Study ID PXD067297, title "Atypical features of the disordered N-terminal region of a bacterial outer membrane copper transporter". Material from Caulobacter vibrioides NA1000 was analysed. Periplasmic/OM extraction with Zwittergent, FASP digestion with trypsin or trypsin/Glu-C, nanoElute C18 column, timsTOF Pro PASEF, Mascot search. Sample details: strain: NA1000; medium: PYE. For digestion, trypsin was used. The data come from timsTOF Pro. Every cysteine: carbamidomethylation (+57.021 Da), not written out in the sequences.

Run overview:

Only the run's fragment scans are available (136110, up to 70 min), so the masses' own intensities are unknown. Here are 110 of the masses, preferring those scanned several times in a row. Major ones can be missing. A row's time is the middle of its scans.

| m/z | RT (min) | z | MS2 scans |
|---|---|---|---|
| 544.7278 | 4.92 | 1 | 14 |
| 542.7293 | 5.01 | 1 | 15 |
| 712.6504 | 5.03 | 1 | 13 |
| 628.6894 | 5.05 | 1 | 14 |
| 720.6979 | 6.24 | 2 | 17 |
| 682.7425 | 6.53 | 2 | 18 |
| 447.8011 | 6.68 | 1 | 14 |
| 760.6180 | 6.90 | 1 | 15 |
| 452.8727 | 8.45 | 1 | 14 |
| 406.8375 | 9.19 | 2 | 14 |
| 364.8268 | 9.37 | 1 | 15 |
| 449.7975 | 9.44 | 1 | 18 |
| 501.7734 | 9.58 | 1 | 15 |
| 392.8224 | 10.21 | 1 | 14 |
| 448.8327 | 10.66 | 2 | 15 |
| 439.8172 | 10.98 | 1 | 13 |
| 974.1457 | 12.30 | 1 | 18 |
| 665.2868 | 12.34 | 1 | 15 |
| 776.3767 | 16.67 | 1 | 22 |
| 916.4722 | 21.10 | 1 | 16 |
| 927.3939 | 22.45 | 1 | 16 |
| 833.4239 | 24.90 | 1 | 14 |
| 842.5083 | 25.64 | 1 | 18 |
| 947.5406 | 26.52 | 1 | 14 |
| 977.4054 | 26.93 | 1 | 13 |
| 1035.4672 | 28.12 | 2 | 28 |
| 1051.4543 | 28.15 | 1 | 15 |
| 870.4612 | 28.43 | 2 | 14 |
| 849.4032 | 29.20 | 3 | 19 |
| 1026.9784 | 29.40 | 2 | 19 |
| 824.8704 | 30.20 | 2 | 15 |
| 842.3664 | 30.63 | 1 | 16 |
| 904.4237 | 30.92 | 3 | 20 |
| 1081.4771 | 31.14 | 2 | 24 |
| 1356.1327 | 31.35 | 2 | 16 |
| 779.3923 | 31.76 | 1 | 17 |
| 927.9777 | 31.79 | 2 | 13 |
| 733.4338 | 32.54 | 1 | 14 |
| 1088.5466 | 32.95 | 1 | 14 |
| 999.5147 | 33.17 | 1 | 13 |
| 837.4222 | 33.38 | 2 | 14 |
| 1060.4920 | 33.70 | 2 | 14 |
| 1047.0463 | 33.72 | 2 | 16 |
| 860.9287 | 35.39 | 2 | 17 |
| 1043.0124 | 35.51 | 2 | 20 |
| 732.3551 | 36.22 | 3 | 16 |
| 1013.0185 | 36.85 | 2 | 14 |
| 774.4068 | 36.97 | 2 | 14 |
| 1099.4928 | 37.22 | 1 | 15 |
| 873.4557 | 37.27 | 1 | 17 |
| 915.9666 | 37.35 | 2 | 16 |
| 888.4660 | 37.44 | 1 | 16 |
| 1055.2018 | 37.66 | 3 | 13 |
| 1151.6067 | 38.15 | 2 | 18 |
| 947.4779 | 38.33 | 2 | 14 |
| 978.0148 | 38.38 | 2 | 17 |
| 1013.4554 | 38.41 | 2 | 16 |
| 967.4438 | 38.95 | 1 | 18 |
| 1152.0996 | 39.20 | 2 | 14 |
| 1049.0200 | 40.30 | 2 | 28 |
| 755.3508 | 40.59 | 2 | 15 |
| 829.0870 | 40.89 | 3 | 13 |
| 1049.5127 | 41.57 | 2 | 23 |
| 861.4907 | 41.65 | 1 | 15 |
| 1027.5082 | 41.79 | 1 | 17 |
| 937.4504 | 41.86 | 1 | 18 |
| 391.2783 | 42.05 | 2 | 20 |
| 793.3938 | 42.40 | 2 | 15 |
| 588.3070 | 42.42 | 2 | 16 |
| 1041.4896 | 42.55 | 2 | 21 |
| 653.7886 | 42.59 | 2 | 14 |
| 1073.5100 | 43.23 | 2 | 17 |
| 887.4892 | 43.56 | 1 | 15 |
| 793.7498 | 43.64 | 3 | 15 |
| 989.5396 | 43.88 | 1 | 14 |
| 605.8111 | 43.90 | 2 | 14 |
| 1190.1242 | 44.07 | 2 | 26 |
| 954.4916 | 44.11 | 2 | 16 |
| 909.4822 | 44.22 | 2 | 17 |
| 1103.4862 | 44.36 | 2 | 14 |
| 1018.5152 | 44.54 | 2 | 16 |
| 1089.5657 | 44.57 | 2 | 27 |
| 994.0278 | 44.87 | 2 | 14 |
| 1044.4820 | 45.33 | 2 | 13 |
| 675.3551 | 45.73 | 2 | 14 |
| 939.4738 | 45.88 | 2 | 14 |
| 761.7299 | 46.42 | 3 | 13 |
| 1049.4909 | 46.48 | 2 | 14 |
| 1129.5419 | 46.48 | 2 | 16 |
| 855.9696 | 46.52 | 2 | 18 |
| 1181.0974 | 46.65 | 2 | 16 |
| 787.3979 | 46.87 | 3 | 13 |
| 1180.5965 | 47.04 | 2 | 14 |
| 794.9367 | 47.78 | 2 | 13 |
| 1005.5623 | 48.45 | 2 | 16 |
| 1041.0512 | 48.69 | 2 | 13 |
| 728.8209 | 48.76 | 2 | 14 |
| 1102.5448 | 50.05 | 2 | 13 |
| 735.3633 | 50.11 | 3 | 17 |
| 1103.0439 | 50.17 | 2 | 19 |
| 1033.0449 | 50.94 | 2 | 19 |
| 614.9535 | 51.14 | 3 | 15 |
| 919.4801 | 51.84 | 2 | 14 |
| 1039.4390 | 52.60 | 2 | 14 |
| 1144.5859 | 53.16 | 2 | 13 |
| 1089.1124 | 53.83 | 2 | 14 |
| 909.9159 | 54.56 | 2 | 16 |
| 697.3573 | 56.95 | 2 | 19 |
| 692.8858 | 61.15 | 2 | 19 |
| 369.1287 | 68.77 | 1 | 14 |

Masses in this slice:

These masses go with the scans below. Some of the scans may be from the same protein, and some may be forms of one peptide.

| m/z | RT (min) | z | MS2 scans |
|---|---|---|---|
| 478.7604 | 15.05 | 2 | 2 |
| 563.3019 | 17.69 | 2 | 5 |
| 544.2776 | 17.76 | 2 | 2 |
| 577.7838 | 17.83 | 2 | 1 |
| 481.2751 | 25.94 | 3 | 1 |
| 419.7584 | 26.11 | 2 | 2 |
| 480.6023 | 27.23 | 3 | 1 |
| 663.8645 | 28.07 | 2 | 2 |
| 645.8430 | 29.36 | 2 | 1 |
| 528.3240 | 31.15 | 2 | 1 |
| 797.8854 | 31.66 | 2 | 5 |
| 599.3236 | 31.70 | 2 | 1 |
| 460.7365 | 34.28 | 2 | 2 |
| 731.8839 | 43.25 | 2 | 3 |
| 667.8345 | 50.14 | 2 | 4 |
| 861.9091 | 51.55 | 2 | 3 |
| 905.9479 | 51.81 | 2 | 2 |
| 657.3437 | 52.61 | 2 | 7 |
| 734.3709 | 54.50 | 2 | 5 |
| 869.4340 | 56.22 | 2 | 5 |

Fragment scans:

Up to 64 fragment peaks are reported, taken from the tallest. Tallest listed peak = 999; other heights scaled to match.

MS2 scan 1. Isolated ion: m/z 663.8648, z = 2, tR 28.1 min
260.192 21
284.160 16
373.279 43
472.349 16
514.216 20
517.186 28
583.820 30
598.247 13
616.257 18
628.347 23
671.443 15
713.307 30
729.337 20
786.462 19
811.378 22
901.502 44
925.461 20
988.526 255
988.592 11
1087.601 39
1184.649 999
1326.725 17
Best candidate: AAPVSDDQAVILK, 99%
Protein: Two-component response regulator FixJ (fixJ, A0A0H3C6K9)
Fragment matches: 260.192 [y2] | 284.160 [internal PVS] | 373.279 [y3] | 472.349 [y4] | 514.216 [internal PVSDD] | 583.820 [y11-H2O^2] | 628.347 [y12^2] | 671.443 [y6] | 786.462 [y7] | 901.502 [y8] | 988.526 [y9] | 1087.601 [y10] | 1184.649 [y11] | 1326.725 [prec]

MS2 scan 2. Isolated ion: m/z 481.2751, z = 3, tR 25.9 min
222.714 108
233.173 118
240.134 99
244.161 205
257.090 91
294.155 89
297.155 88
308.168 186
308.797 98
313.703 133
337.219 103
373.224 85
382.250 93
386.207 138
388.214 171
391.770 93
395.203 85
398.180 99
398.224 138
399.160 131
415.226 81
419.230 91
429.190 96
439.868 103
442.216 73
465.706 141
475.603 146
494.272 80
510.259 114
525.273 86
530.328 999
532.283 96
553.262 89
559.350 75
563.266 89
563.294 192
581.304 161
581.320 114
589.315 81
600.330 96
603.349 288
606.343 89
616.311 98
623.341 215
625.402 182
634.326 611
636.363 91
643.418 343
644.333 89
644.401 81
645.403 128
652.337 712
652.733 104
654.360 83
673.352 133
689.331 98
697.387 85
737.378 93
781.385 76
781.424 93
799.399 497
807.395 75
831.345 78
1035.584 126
Best candidate: VHGLSSAFLTGKPK, 98%
Protein: DNA polymerase III subunit epsilon (dnaQ, A0A0H3C3K6)
Fragment matches: 294.155 [b3] | 313.703 [y6-NH3^2] | 395.203 [internal HGLS] | 419.230 [internal SAFL] | 475.603 [prec-NH3^3] | 494.272 [b5] | 530.328 [y5] | 563.294 [b6-H2O] | 581.304 [b6] | 603.349 [y12^2] | 625.402 [y6-H2O] | 634.326 [b7-H2O] | 643.418 [y6] | 652.337 [b7] | 781.385 [b8-H2O] | 799.399 [b8] | 1035.584 [y10]

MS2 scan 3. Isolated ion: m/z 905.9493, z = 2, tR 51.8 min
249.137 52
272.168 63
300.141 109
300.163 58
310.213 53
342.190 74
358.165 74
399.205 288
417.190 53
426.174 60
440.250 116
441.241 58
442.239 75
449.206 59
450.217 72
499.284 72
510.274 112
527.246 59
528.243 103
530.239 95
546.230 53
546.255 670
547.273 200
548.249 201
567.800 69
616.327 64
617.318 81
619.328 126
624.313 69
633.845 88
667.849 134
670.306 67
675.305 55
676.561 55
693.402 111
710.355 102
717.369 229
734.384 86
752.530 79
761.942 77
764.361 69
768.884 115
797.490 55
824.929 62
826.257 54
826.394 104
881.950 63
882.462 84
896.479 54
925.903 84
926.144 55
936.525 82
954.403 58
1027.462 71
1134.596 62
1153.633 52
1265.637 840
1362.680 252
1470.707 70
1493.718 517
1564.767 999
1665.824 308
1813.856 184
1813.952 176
Best candidate: no reliable match

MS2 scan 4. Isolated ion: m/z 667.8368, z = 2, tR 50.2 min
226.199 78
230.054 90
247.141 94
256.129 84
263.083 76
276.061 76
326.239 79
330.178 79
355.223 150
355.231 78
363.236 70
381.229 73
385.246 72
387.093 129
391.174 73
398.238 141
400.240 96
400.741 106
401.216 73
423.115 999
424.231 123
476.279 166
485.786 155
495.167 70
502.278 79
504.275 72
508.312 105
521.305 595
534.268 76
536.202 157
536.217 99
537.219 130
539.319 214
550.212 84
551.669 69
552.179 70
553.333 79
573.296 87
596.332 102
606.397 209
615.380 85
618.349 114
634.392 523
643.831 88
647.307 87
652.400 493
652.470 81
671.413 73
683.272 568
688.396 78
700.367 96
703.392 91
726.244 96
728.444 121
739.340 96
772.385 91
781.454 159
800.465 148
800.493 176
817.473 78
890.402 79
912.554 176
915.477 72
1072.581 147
Best candidate: LIAGPTVFICDE, 99%
Protein: ATP-dependent Clp protease ATP-binding subunit ClpX (clpX, B8GX14)
Fragment matches: 256.129 [internal GPT] | 263.083 [y2] | 355.231 [b4] | 423.115 [y3] | 536.202 [y4] | 536.217 [internal FICD] | 553.333 [b6] | 634.392 [b7-H2O] | 652.400 [b7] | 683.272 [y5] | 781.454 [b8-H2O] | 912.554 [b9] | 1072.581 [b10]

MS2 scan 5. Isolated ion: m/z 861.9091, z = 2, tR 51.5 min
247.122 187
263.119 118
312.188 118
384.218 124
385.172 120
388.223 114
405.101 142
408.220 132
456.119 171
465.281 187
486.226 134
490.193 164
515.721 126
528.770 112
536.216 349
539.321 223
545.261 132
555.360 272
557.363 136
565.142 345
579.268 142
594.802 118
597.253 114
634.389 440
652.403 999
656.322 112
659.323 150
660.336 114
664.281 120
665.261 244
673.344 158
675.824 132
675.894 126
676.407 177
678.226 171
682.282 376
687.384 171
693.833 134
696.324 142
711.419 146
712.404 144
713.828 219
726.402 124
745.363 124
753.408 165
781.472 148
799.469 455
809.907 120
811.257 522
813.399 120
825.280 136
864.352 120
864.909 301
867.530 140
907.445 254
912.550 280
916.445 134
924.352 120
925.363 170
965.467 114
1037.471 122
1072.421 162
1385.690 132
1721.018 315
Relative to scan 4, this peptide measures about 388.14 Da heavier. Shared peaks include that scan's b7 and b9. Moved by the same mass: that scan's y3 to 811.257 (y6 here), y4 to 924.352 (y7 here).
Best candidate: LIAGPTVFICDECVE, 60%; alternatively something unlisted, 40%
Protein: ATP-dependent Clp protease ATP-binding subunit ClpX (clpX, B8GX14), if the peptide is right
Fragment matches: 536.216 [internal FICD] | 634.389 [b7-H2O] | 652.403 [b7] | 799.469 [b8] | 811.257 [y6] | 912.550 [b9] | 924.352 [y7]

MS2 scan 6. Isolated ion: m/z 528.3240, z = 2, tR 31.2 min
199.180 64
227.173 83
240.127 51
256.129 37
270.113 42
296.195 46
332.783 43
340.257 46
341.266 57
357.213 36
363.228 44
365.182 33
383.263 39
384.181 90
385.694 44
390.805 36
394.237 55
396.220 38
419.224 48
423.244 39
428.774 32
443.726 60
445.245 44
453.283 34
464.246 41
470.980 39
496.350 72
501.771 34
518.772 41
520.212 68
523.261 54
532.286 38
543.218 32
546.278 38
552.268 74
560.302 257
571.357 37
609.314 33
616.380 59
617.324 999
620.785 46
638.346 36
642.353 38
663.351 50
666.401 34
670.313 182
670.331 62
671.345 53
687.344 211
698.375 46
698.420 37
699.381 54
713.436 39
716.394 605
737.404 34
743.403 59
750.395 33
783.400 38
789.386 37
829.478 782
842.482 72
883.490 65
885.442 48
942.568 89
Best candidate: ILLVGPTGTGK, 99%
Protein: ATP-dependent Clp protease ATP-binding subunit ClpX (clpX, B8GX14)
Fragment matches: 199.180 [a2] | 227.173 [b2] | 256.129 [internal GPT] | 340.257 [b3] | 383.263 [internal LLVG] | 445.245 [y5-H2O] | 496.350 [b5] | 560.302 [y6] | 617.324 [y7] | 698.375 [y8-H2O] | 716.394 [y8] | 829.478 [y9] | 942.568 [y10]

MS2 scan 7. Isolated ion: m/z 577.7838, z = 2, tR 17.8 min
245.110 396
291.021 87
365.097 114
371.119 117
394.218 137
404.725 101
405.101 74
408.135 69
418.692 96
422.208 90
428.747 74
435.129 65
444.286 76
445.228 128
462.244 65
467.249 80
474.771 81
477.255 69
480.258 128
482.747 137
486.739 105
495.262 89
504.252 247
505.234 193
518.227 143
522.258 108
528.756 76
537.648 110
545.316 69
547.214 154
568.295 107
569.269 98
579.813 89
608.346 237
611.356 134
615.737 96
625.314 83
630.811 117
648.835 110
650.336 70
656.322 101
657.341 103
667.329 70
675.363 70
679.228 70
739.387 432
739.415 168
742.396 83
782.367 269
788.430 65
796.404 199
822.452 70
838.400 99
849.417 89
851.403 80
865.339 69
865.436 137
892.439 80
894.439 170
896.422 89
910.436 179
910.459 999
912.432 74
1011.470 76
Best candidate: KHQTLMGNPE, 99%
Protein: Endoglucanase H (CCNA_02137, A0A0H3C9N9)
Fragment matches: 245.110 [y2] | 394.218 [b3] | 477.255 [b4-H2O] | 495.262 [b4] | 504.252 [b9^2] | 547.214 [y5] | 569.269 [prec-NH3^2] | 608.346 [b5] | 739.387 [b6] | 796.404 [b7] | 892.439 [b8-H2O] | 910.459 [b8]

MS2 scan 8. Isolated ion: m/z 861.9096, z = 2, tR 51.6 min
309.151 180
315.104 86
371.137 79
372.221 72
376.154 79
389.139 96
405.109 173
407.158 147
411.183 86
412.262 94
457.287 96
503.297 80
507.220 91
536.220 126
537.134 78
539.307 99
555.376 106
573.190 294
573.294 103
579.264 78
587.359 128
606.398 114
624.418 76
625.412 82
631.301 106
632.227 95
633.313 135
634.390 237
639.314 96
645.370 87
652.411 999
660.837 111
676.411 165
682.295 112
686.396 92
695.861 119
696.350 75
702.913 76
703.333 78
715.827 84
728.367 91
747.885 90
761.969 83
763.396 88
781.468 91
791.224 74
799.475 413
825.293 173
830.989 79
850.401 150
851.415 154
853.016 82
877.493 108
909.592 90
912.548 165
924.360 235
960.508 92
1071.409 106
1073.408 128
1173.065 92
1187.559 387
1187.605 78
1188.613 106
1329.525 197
Against scan 4, the neutral mass is about 388.15 Da heavier. Shared peaks include that scan's b7 and b9. Moved by the same mass: scan 4's y4 to 924.360 (y7 here), y5 to 1071.409 (y8 here).
Best candidate: LIAGPTVFICDECVE, 75%; alternatively something unlisted, 25%
Protein: ATP-dependent Clp protease ATP-binding subunit ClpX (clpX, B8GX14), if the peptide is right
Fragment matches: 405.109 [internal CDE] | 407.158 [y3] | 634.390 [b7-H2O] | 652.411 [b7] | 781.468 [b8-H2O] | 799.475 [b8] | 912.548 [b9] | 924.360 [y7] | 1071.409 [y8] | 1187.605 [b11] | 1188.613 [b11+i]

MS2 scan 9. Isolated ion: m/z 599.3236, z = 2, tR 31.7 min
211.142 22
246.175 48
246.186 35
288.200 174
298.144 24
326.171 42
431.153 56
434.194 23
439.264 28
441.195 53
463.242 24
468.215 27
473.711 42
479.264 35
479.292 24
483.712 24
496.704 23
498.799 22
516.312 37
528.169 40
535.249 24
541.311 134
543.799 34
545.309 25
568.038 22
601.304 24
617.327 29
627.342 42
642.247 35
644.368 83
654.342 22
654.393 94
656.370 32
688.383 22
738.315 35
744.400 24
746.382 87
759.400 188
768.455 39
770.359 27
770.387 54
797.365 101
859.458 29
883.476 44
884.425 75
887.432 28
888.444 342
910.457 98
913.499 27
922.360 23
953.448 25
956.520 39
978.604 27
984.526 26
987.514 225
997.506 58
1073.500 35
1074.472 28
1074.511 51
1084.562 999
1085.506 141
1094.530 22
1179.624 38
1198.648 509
Best candidate: IPVEDQLDIR, 99%
Protein: Endoglucanase H (CCNA_02137, A0A0H3C9N9)
Fragment matches: 211.142 [b2] | 288.200 [y2] | 326.171 [internal PVE] | 441.195 [internal PVED] | 516.312 [y4] | 627.342 [y5-NH3] | 644.368 [y5] | 759.400 [y6] | 888.444 [y7] | 910.457 [b8] | 987.514 [y8] | 1084.562 [y9]

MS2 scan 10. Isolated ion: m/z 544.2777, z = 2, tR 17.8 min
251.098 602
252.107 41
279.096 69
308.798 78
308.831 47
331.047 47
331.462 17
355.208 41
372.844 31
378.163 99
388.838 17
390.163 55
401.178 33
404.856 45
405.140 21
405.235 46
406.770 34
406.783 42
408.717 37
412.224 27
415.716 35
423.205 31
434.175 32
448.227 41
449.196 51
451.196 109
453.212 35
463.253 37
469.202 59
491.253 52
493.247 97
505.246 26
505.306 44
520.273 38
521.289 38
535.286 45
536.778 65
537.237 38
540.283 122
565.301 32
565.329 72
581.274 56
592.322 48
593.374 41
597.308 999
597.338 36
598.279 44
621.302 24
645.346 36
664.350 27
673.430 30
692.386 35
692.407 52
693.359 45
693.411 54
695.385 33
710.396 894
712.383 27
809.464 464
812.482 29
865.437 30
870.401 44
Best candidate: DYVIGQGHAK, 99%
Protein: ATP-dependent Clp protease ATP-binding subunit ClpX (clpX, B8GX14)
Fragment matches: 251.098 [a2] | 279.096 [b2] | 355.208 [y3] | 378.163 [b3] | 405.235 [y8^2] | 412.224 [y4] | 463.253 [a4] | 491.253 [b4] | 540.283 [y5] | 597.308 [y6] | 693.359 [y7-NH3] | 710.396 [y7] | 809.464 [y8] | 870.401 [b8]

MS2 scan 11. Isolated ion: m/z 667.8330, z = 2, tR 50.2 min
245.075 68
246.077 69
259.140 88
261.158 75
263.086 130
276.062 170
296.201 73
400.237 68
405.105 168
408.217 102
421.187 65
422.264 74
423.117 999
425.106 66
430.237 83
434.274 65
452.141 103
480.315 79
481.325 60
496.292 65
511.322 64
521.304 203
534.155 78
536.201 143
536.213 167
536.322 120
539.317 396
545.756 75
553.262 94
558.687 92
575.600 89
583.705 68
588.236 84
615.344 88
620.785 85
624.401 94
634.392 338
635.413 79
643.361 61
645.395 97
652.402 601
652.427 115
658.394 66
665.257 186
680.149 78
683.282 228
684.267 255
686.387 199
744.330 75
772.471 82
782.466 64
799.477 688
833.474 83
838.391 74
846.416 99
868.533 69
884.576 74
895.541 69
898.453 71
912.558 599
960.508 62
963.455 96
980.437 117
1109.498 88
Same precursor as scan 4 and at about the same time. The peaks in common include that scan's b7, b9, y2, y3 and y4.
Best candidate: LIAGPTVFICDE, 90%
Protein: ATP-dependent Clp protease ATP-binding subunit ClpX (clpX, B8GX14)
Fragment matches: 245.075 [y2-H2O] | 261.158 [internal FI] | 263.086 [y2] | 276.062 [internal CD] | 405.105 [y3-H2O] | 421.187 [internal FIC] | 423.117 [y3] | 434.274 [b5-H2O] | 536.201 [y4] | 536.213 [internal FICD] | 634.392 [b7-H2O] | 652.402 [b7] | 665.257 [y5-H2O] | 799.477 [b8] | 912.558 [b9] | 980.437 [y8]

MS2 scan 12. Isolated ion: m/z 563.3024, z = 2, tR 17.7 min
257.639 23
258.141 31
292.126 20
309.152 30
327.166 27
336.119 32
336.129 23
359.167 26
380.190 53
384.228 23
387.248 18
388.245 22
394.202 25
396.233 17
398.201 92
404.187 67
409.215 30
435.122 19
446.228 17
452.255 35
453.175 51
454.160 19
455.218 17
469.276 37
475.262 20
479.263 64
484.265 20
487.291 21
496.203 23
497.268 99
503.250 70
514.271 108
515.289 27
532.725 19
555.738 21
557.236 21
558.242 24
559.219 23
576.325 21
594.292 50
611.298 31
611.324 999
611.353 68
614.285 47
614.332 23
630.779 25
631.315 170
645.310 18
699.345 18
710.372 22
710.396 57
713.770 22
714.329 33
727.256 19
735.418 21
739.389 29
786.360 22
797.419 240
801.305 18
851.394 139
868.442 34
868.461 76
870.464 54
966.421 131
Best candidate: GTVASVPPQGGR, 99%
Protein: ATP-dependent Clp protease ATP-binding subunit ClpX (clpX, B8GX14)
Fragment matches: 258.141 [b3] | 380.190 [internal PPQG] | 398.201 [b5-H2O] | 475.262 [y10-H2O^2] | 484.265 [y10^2] | 497.268 [b6-H2O] | 514.271 [y5] | 515.289 [b6] | 594.292 [y6-NH3] | 611.324 [y6] | 710.396 [y7] | 797.419 [y8] | 868.461 [y9]

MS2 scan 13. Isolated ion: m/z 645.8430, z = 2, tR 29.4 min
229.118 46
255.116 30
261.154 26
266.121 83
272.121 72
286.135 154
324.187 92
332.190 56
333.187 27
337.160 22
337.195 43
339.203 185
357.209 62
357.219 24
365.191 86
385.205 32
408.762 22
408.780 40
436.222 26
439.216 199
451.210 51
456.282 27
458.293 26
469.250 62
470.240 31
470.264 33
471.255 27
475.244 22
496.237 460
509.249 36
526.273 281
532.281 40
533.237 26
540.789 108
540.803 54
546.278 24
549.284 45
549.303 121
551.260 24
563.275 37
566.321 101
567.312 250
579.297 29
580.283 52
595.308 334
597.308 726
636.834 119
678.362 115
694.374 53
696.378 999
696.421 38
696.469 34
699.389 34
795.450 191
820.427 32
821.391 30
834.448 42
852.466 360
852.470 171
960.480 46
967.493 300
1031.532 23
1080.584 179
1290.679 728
Best candidate: [-17.0265]-QVLDGVVAGHANK, 99%
Protein: Two-component response regulator FixJ (fixJ, A0A0H3C6K9)
Fragment matches: 229.118 [internal LD] | 261.154 [y2] | 272.121 [internal DGV] | 324.187 [b3] | 332.190 [y3] | 337.160 [internal AGHA] | 365.191 [internal VAGH] | 385.205 [internal VLDG] | 439.216 [b4] | 469.250 [y4] | 475.244 [y10-H2O^2] | 496.237 [b5] | 509.249 [y5-NH3] | 526.273 [y5] | 532.281 [y11-NH3^2] | 540.789 [y11^2] | 567.312 [a6] | 580.283 [y6-NH3] | 595.308 [b6] | 597.308 [y6] | 636.834 [prec-H2O^2] | 694.374 [b7] | 696.378 [y7] | 795.450 [y8] | 852.470 [y9] | 967.493 [y10] | 1080.584 [y11] | 1290.679 [prec]

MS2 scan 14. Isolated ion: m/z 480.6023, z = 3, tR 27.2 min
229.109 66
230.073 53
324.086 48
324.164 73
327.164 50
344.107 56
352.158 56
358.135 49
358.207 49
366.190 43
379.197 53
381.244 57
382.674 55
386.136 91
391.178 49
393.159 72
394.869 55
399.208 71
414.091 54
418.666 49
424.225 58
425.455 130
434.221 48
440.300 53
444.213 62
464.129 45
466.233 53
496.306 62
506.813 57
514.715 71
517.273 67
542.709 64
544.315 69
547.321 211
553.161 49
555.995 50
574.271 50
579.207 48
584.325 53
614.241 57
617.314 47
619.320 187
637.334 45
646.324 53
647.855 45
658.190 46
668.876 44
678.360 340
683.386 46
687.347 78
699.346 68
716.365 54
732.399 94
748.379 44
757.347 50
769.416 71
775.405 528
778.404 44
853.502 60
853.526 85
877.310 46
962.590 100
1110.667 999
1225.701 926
Best candidate: DVDTRPLVAQGLR, 80%; alternatively something unlisted, 20%
Protein: Alpha/beta hydrolase family protein (CCNA_03841, A0A0H3CCM8), if the peptide is right
Fragment matches: 381.244 [internal PLVA] | 399.208 [b7^2] | 544.315 [y5] | 547.321 [y10-NH3^2] | 853.526 [y8] | 1110.667 [y10] | 1225.701 [y11]

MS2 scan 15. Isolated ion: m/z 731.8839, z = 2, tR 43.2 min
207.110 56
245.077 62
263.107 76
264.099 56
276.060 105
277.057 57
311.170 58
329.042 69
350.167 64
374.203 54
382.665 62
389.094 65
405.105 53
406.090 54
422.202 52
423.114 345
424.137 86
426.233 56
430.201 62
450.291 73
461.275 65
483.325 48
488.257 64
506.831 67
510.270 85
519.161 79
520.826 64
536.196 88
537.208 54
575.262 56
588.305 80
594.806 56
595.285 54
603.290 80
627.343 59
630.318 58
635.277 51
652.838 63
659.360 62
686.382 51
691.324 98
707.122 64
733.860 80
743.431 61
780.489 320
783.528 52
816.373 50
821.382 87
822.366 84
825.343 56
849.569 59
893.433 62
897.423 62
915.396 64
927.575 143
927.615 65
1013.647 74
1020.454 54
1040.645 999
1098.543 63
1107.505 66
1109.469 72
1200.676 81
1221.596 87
Relative to scan 4, this peptide measures about 128.09 Da heavier. Shared peaks include scan 4's y3 and y4. Moved by the same mass: scan 4's b4 to 483.325 (b5 here), b7 to 780.489 (b8 here), b9 to 1040.645 (b10 here), b10 to 1200.676 (b11 here).
Best candidate: KLIAGPTVFICDE, 99%
Protein: ATP-dependent Clp protease ATP-binding subunit ClpX (clpX, B8GX14)
Fragment matches: 245.077 [y2-H2O] | 405.105 [y3-H2O] | 423.114 [y3] | 461.275 [internal TVFI] | 483.325 [b5] | 520.826 [b10^2] | 536.196 [y4] | 780.489 [b8] | 927.575 [b9] | 1040.645 [b10] | 1200.676 [b11] | 1221.596 [y11]

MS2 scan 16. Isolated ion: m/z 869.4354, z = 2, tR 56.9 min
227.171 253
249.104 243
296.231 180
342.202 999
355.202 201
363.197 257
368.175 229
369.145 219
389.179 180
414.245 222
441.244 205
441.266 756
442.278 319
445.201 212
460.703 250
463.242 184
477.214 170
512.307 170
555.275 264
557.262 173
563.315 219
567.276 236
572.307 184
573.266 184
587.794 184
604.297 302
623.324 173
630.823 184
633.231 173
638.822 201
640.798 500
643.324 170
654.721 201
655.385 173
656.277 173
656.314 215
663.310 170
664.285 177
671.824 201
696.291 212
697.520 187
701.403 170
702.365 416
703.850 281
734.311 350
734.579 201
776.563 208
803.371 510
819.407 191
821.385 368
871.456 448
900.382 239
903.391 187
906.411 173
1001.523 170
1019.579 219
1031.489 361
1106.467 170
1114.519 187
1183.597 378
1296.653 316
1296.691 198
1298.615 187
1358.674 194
Best candidate: IIDVPFTMADATTLTE, 70%; alternatively something unlisted, 30%
Protein: ATP-dependent Clp protease ATP-binding subunit ClpX (clpX, B8GX14), if the peptide is right
Fragment matches: 227.171 [b2] | 249.104 [y2] | 342.202 [b3] | 441.266 [b4] | 463.242 [y4] | 477.214 [internal PFTM] | 803.371 [y8-H2O] | 821.385 [y8] | 1358.674 [b13-H2O]

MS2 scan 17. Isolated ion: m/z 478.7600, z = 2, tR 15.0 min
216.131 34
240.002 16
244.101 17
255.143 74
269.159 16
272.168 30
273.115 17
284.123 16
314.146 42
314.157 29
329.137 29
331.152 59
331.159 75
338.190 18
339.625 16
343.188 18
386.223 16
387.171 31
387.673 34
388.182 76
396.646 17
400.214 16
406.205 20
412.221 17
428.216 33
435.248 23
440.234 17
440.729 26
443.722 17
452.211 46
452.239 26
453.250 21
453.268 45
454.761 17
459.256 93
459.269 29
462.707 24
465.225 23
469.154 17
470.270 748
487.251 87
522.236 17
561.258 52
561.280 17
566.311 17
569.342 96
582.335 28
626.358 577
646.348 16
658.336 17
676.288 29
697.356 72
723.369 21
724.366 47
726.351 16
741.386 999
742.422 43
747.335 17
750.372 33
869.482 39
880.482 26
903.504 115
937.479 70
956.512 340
Best candidate: SKDGVPTPR, 99%
Protein: ATP-dependent Clp protease ATP-binding subunit ClpX (clpX, B8GX14)
Fragment matches: 216.131 [b2] | 255.143 [y2-NH3] | 272.168 [y2] | 331.159 [b3] | 388.182 [b4] | 400.214 [internal KDGV] | 435.248 [y8^2] | 453.250 [y4-NH3] | 459.256 [a5] | 470.270 [y4] | 487.251 [b5] | 569.342 [y5] | 626.358 [y6] | 723.369 [y7-H2O] | 724.366 [y7-NH3] | 741.386 [y7] | 869.482 [y8] | 956.512 [prec]

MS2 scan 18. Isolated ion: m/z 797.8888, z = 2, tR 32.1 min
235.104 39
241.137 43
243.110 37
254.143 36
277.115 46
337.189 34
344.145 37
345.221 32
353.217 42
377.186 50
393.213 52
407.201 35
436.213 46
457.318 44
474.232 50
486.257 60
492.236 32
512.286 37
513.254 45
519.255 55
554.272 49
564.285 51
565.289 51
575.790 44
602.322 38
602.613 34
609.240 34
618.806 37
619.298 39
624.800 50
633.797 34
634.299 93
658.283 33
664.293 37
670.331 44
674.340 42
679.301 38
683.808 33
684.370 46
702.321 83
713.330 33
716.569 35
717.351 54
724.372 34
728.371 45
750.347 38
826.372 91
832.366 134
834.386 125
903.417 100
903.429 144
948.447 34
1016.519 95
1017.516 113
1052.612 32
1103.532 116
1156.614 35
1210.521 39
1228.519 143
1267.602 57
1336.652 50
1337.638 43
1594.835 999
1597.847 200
Best candidate: ASVAYSLADDDAALGR, 99%
Protein: Endoglucanase H (CCNA_02137, A0A0H3C9N9)
Fragment matches: 345.221 [y3] | 474.232 [b5-H2O] | 492.236 [b5] | 602.322 [y6] | 624.800 [y12-H2O^2] | 633.797 [y12^2] | 674.340 [b7-H2O] | 717.351 [y7] | 832.366 [y8] | 903.417 [y9] | 1016.519 [y10] | 1017.516 [y10+i] | 1103.532 [y11] | 1337.638 [y13]

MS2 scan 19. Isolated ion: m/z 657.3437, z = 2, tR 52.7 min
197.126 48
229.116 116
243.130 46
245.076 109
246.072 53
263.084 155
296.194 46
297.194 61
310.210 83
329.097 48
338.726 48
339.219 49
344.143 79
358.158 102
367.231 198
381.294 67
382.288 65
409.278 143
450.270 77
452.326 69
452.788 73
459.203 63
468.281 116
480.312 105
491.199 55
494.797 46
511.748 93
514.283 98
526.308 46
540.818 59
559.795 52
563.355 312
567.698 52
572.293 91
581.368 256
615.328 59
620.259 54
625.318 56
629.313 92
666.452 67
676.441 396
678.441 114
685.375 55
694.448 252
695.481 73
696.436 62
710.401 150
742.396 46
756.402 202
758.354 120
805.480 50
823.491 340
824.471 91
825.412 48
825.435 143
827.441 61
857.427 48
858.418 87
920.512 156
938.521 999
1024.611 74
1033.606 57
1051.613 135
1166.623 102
Best candidate: LPVVATLEDLDE, 98%
Protein: ATP-dependent Clp protease ATP-binding subunit ClpX (clpX, B8GX14)
Fragment matches: 197.126 [internal PV] | 229.116 [internal DL] | 245.076 [y2-H2O] | 263.084 [y2] | 296.194 [internal PVV] | 310.210 [b3] | 344.143 [internal DLD] | 358.158 [y3-H2O] | 367.231 [internal PVVA] | 409.278 [b4] | 459.203 [internal TLED] | 468.281 [internal PVVAT] | 480.312 [b5] | 491.199 [y4] | 563.355 [b6-H2O] | 581.368 [b6] | 666.452 [a7] | 676.441 [b7-H2O] | 694.448 [b7] | 805.480 [b8-H2O] | 823.491 [b8] | 920.512 [b9-H2O] | 938.521 [b9] | 1033.606 [b10-H2O] | 1051.613 [b10] | 1166.623 [b11]

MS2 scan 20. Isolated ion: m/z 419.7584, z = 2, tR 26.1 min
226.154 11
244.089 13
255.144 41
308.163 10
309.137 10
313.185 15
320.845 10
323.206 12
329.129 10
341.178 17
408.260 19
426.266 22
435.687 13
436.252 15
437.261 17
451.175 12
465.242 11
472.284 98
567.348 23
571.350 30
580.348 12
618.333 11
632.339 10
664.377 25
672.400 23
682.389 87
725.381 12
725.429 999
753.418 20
Best candidate: no confident match

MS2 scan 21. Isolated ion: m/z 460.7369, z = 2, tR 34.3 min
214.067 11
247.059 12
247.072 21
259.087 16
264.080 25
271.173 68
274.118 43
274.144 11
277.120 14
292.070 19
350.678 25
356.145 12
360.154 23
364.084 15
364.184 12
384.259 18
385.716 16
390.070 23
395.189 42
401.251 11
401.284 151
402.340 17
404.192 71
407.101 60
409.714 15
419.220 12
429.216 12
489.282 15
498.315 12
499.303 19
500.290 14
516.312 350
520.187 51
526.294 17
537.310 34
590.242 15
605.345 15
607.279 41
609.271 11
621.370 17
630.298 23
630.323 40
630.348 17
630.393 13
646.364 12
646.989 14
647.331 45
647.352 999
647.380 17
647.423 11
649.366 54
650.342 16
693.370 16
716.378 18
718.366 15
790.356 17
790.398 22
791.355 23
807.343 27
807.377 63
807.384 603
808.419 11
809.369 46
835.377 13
Best candidate: LCMDIIR, 95%
Protein: ATP-dependent Clp protease ATP-binding subunit ClpX (clpX, B8GX14)
Fragment matches: 247.072 [internal MD] | 271.173 [y2-NH3] | 274.118 [b2] | 384.259 [y3-NH3] | 395.189 [y6-H2O^2] | 401.284 [y3] | 404.192 [y6^2] | 407.101 [internal CMD] | 516.312 [y4] | 520.187 [b4] | 630.323 [y5-NH3] | 647.352 [y5] | 790.356 [y6-NH3] | 807.384 [y6]

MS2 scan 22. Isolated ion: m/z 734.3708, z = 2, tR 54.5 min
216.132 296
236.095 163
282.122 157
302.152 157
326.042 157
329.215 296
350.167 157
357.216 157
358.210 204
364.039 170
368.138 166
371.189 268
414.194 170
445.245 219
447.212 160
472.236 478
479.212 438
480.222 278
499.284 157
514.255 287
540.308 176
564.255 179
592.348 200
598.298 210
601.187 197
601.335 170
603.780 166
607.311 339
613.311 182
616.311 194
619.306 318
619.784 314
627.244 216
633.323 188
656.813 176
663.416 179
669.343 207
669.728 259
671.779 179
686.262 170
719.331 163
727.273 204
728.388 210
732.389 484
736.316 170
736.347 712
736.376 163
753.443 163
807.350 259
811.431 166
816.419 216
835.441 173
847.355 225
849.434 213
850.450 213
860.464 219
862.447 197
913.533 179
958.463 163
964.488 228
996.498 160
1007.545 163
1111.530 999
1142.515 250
Best candidate: SGVIDFLEKPFSE, 99%
Protein: Two-component response regulator FixJ (fixJ, A0A0H3C6K9)
Fragment matches: 216.132 [a3] | 329.215 [a4] | 357.216 [b4] | 472.236 [b5] | 479.212 [y4] | 607.311 [y5] | 619.306 [b6] | 719.331 [y6-NH3] | 732.389 [b7] | 736.347 [y6] | 849.434 [y7] | 996.498 [y8] | 1111.530 [y9]

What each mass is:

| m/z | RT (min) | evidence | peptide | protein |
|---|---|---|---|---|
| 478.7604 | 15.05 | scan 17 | SKDGVPTPR | clpX |
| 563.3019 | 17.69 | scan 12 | GTVASVPPQGGR | clpX |
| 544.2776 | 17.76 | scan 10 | DYVIGQGHAK | clpX |
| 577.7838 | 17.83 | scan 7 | KHQTLMGNPE | Endoglucanase H (A0A0H3C9N9) |
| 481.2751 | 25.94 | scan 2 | VHGLSSAFLTGKPK | dnaQ |
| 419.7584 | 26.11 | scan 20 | unassigned | - |
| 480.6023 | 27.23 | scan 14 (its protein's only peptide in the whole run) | DVDTRPLVAQGLR (uncertain) | Alpha/beta hydrolase family protein (A0A0H3CCM8), if the peptide is right (rests on one peptide) |
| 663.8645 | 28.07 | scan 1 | AAPVSDDQAVILK | fixJ |
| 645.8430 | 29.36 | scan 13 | [-17.0265]-QVLDGVVAGHANK | fixJ |
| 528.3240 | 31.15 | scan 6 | ILLVGPTGTGK | clpX |
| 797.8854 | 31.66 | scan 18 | ASVAYSLADDDAALGR | Endoglucanase H (A0A0H3C9N9) |
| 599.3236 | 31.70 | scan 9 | IPVEDQLDIR | Endoglucanase H (A0A0H3C9N9) |
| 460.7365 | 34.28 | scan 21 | LCMDIIR | clpX |
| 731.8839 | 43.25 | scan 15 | KLIAGPTVFICDE | clpX |
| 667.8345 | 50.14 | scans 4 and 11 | LIAGPTVFICDE | clpX |
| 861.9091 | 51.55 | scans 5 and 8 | LIAGPTVFICDECVE (uncertain) | clpX, if the peptide is right |
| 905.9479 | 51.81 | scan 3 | unassigned | - |
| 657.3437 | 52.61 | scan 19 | LPVVATLEDLDE | clpX |
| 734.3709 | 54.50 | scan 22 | SGVIDFLEKPFSE | fixJ |
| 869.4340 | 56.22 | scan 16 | IIDVPFTMADATTLTE (uncertain) | clpX, if the peptide is right |

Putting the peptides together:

- Scans 1, 13 and 22: 3 peptides of Two-component response regulator FixJ (fixJ, A0A0H3C6K9). These scans cover residues 97-109, 125-137 and 148-160 of its 202 residues.
- Scans 4, 6, 10, 11, 12, 15, 17, 19 and 21: 8 peptides of ATP-dependent Clp protease ATP-binding subunit ClpX (clpX, B8GX14). These scans cover residues 27-39, 43-49, 59-67, 75-84, 114-124, 216-227 and 305-316 of its 420 residues. Scans 5, 8 and 16 may belong here too.
- Scans 7, 9 and 18: 3 peptides of Endoglucanase H (CCNA_02137, A0A0H3C9N9). These scans cover residues 448-457, 559-568 and 873-888 of its 958 residues.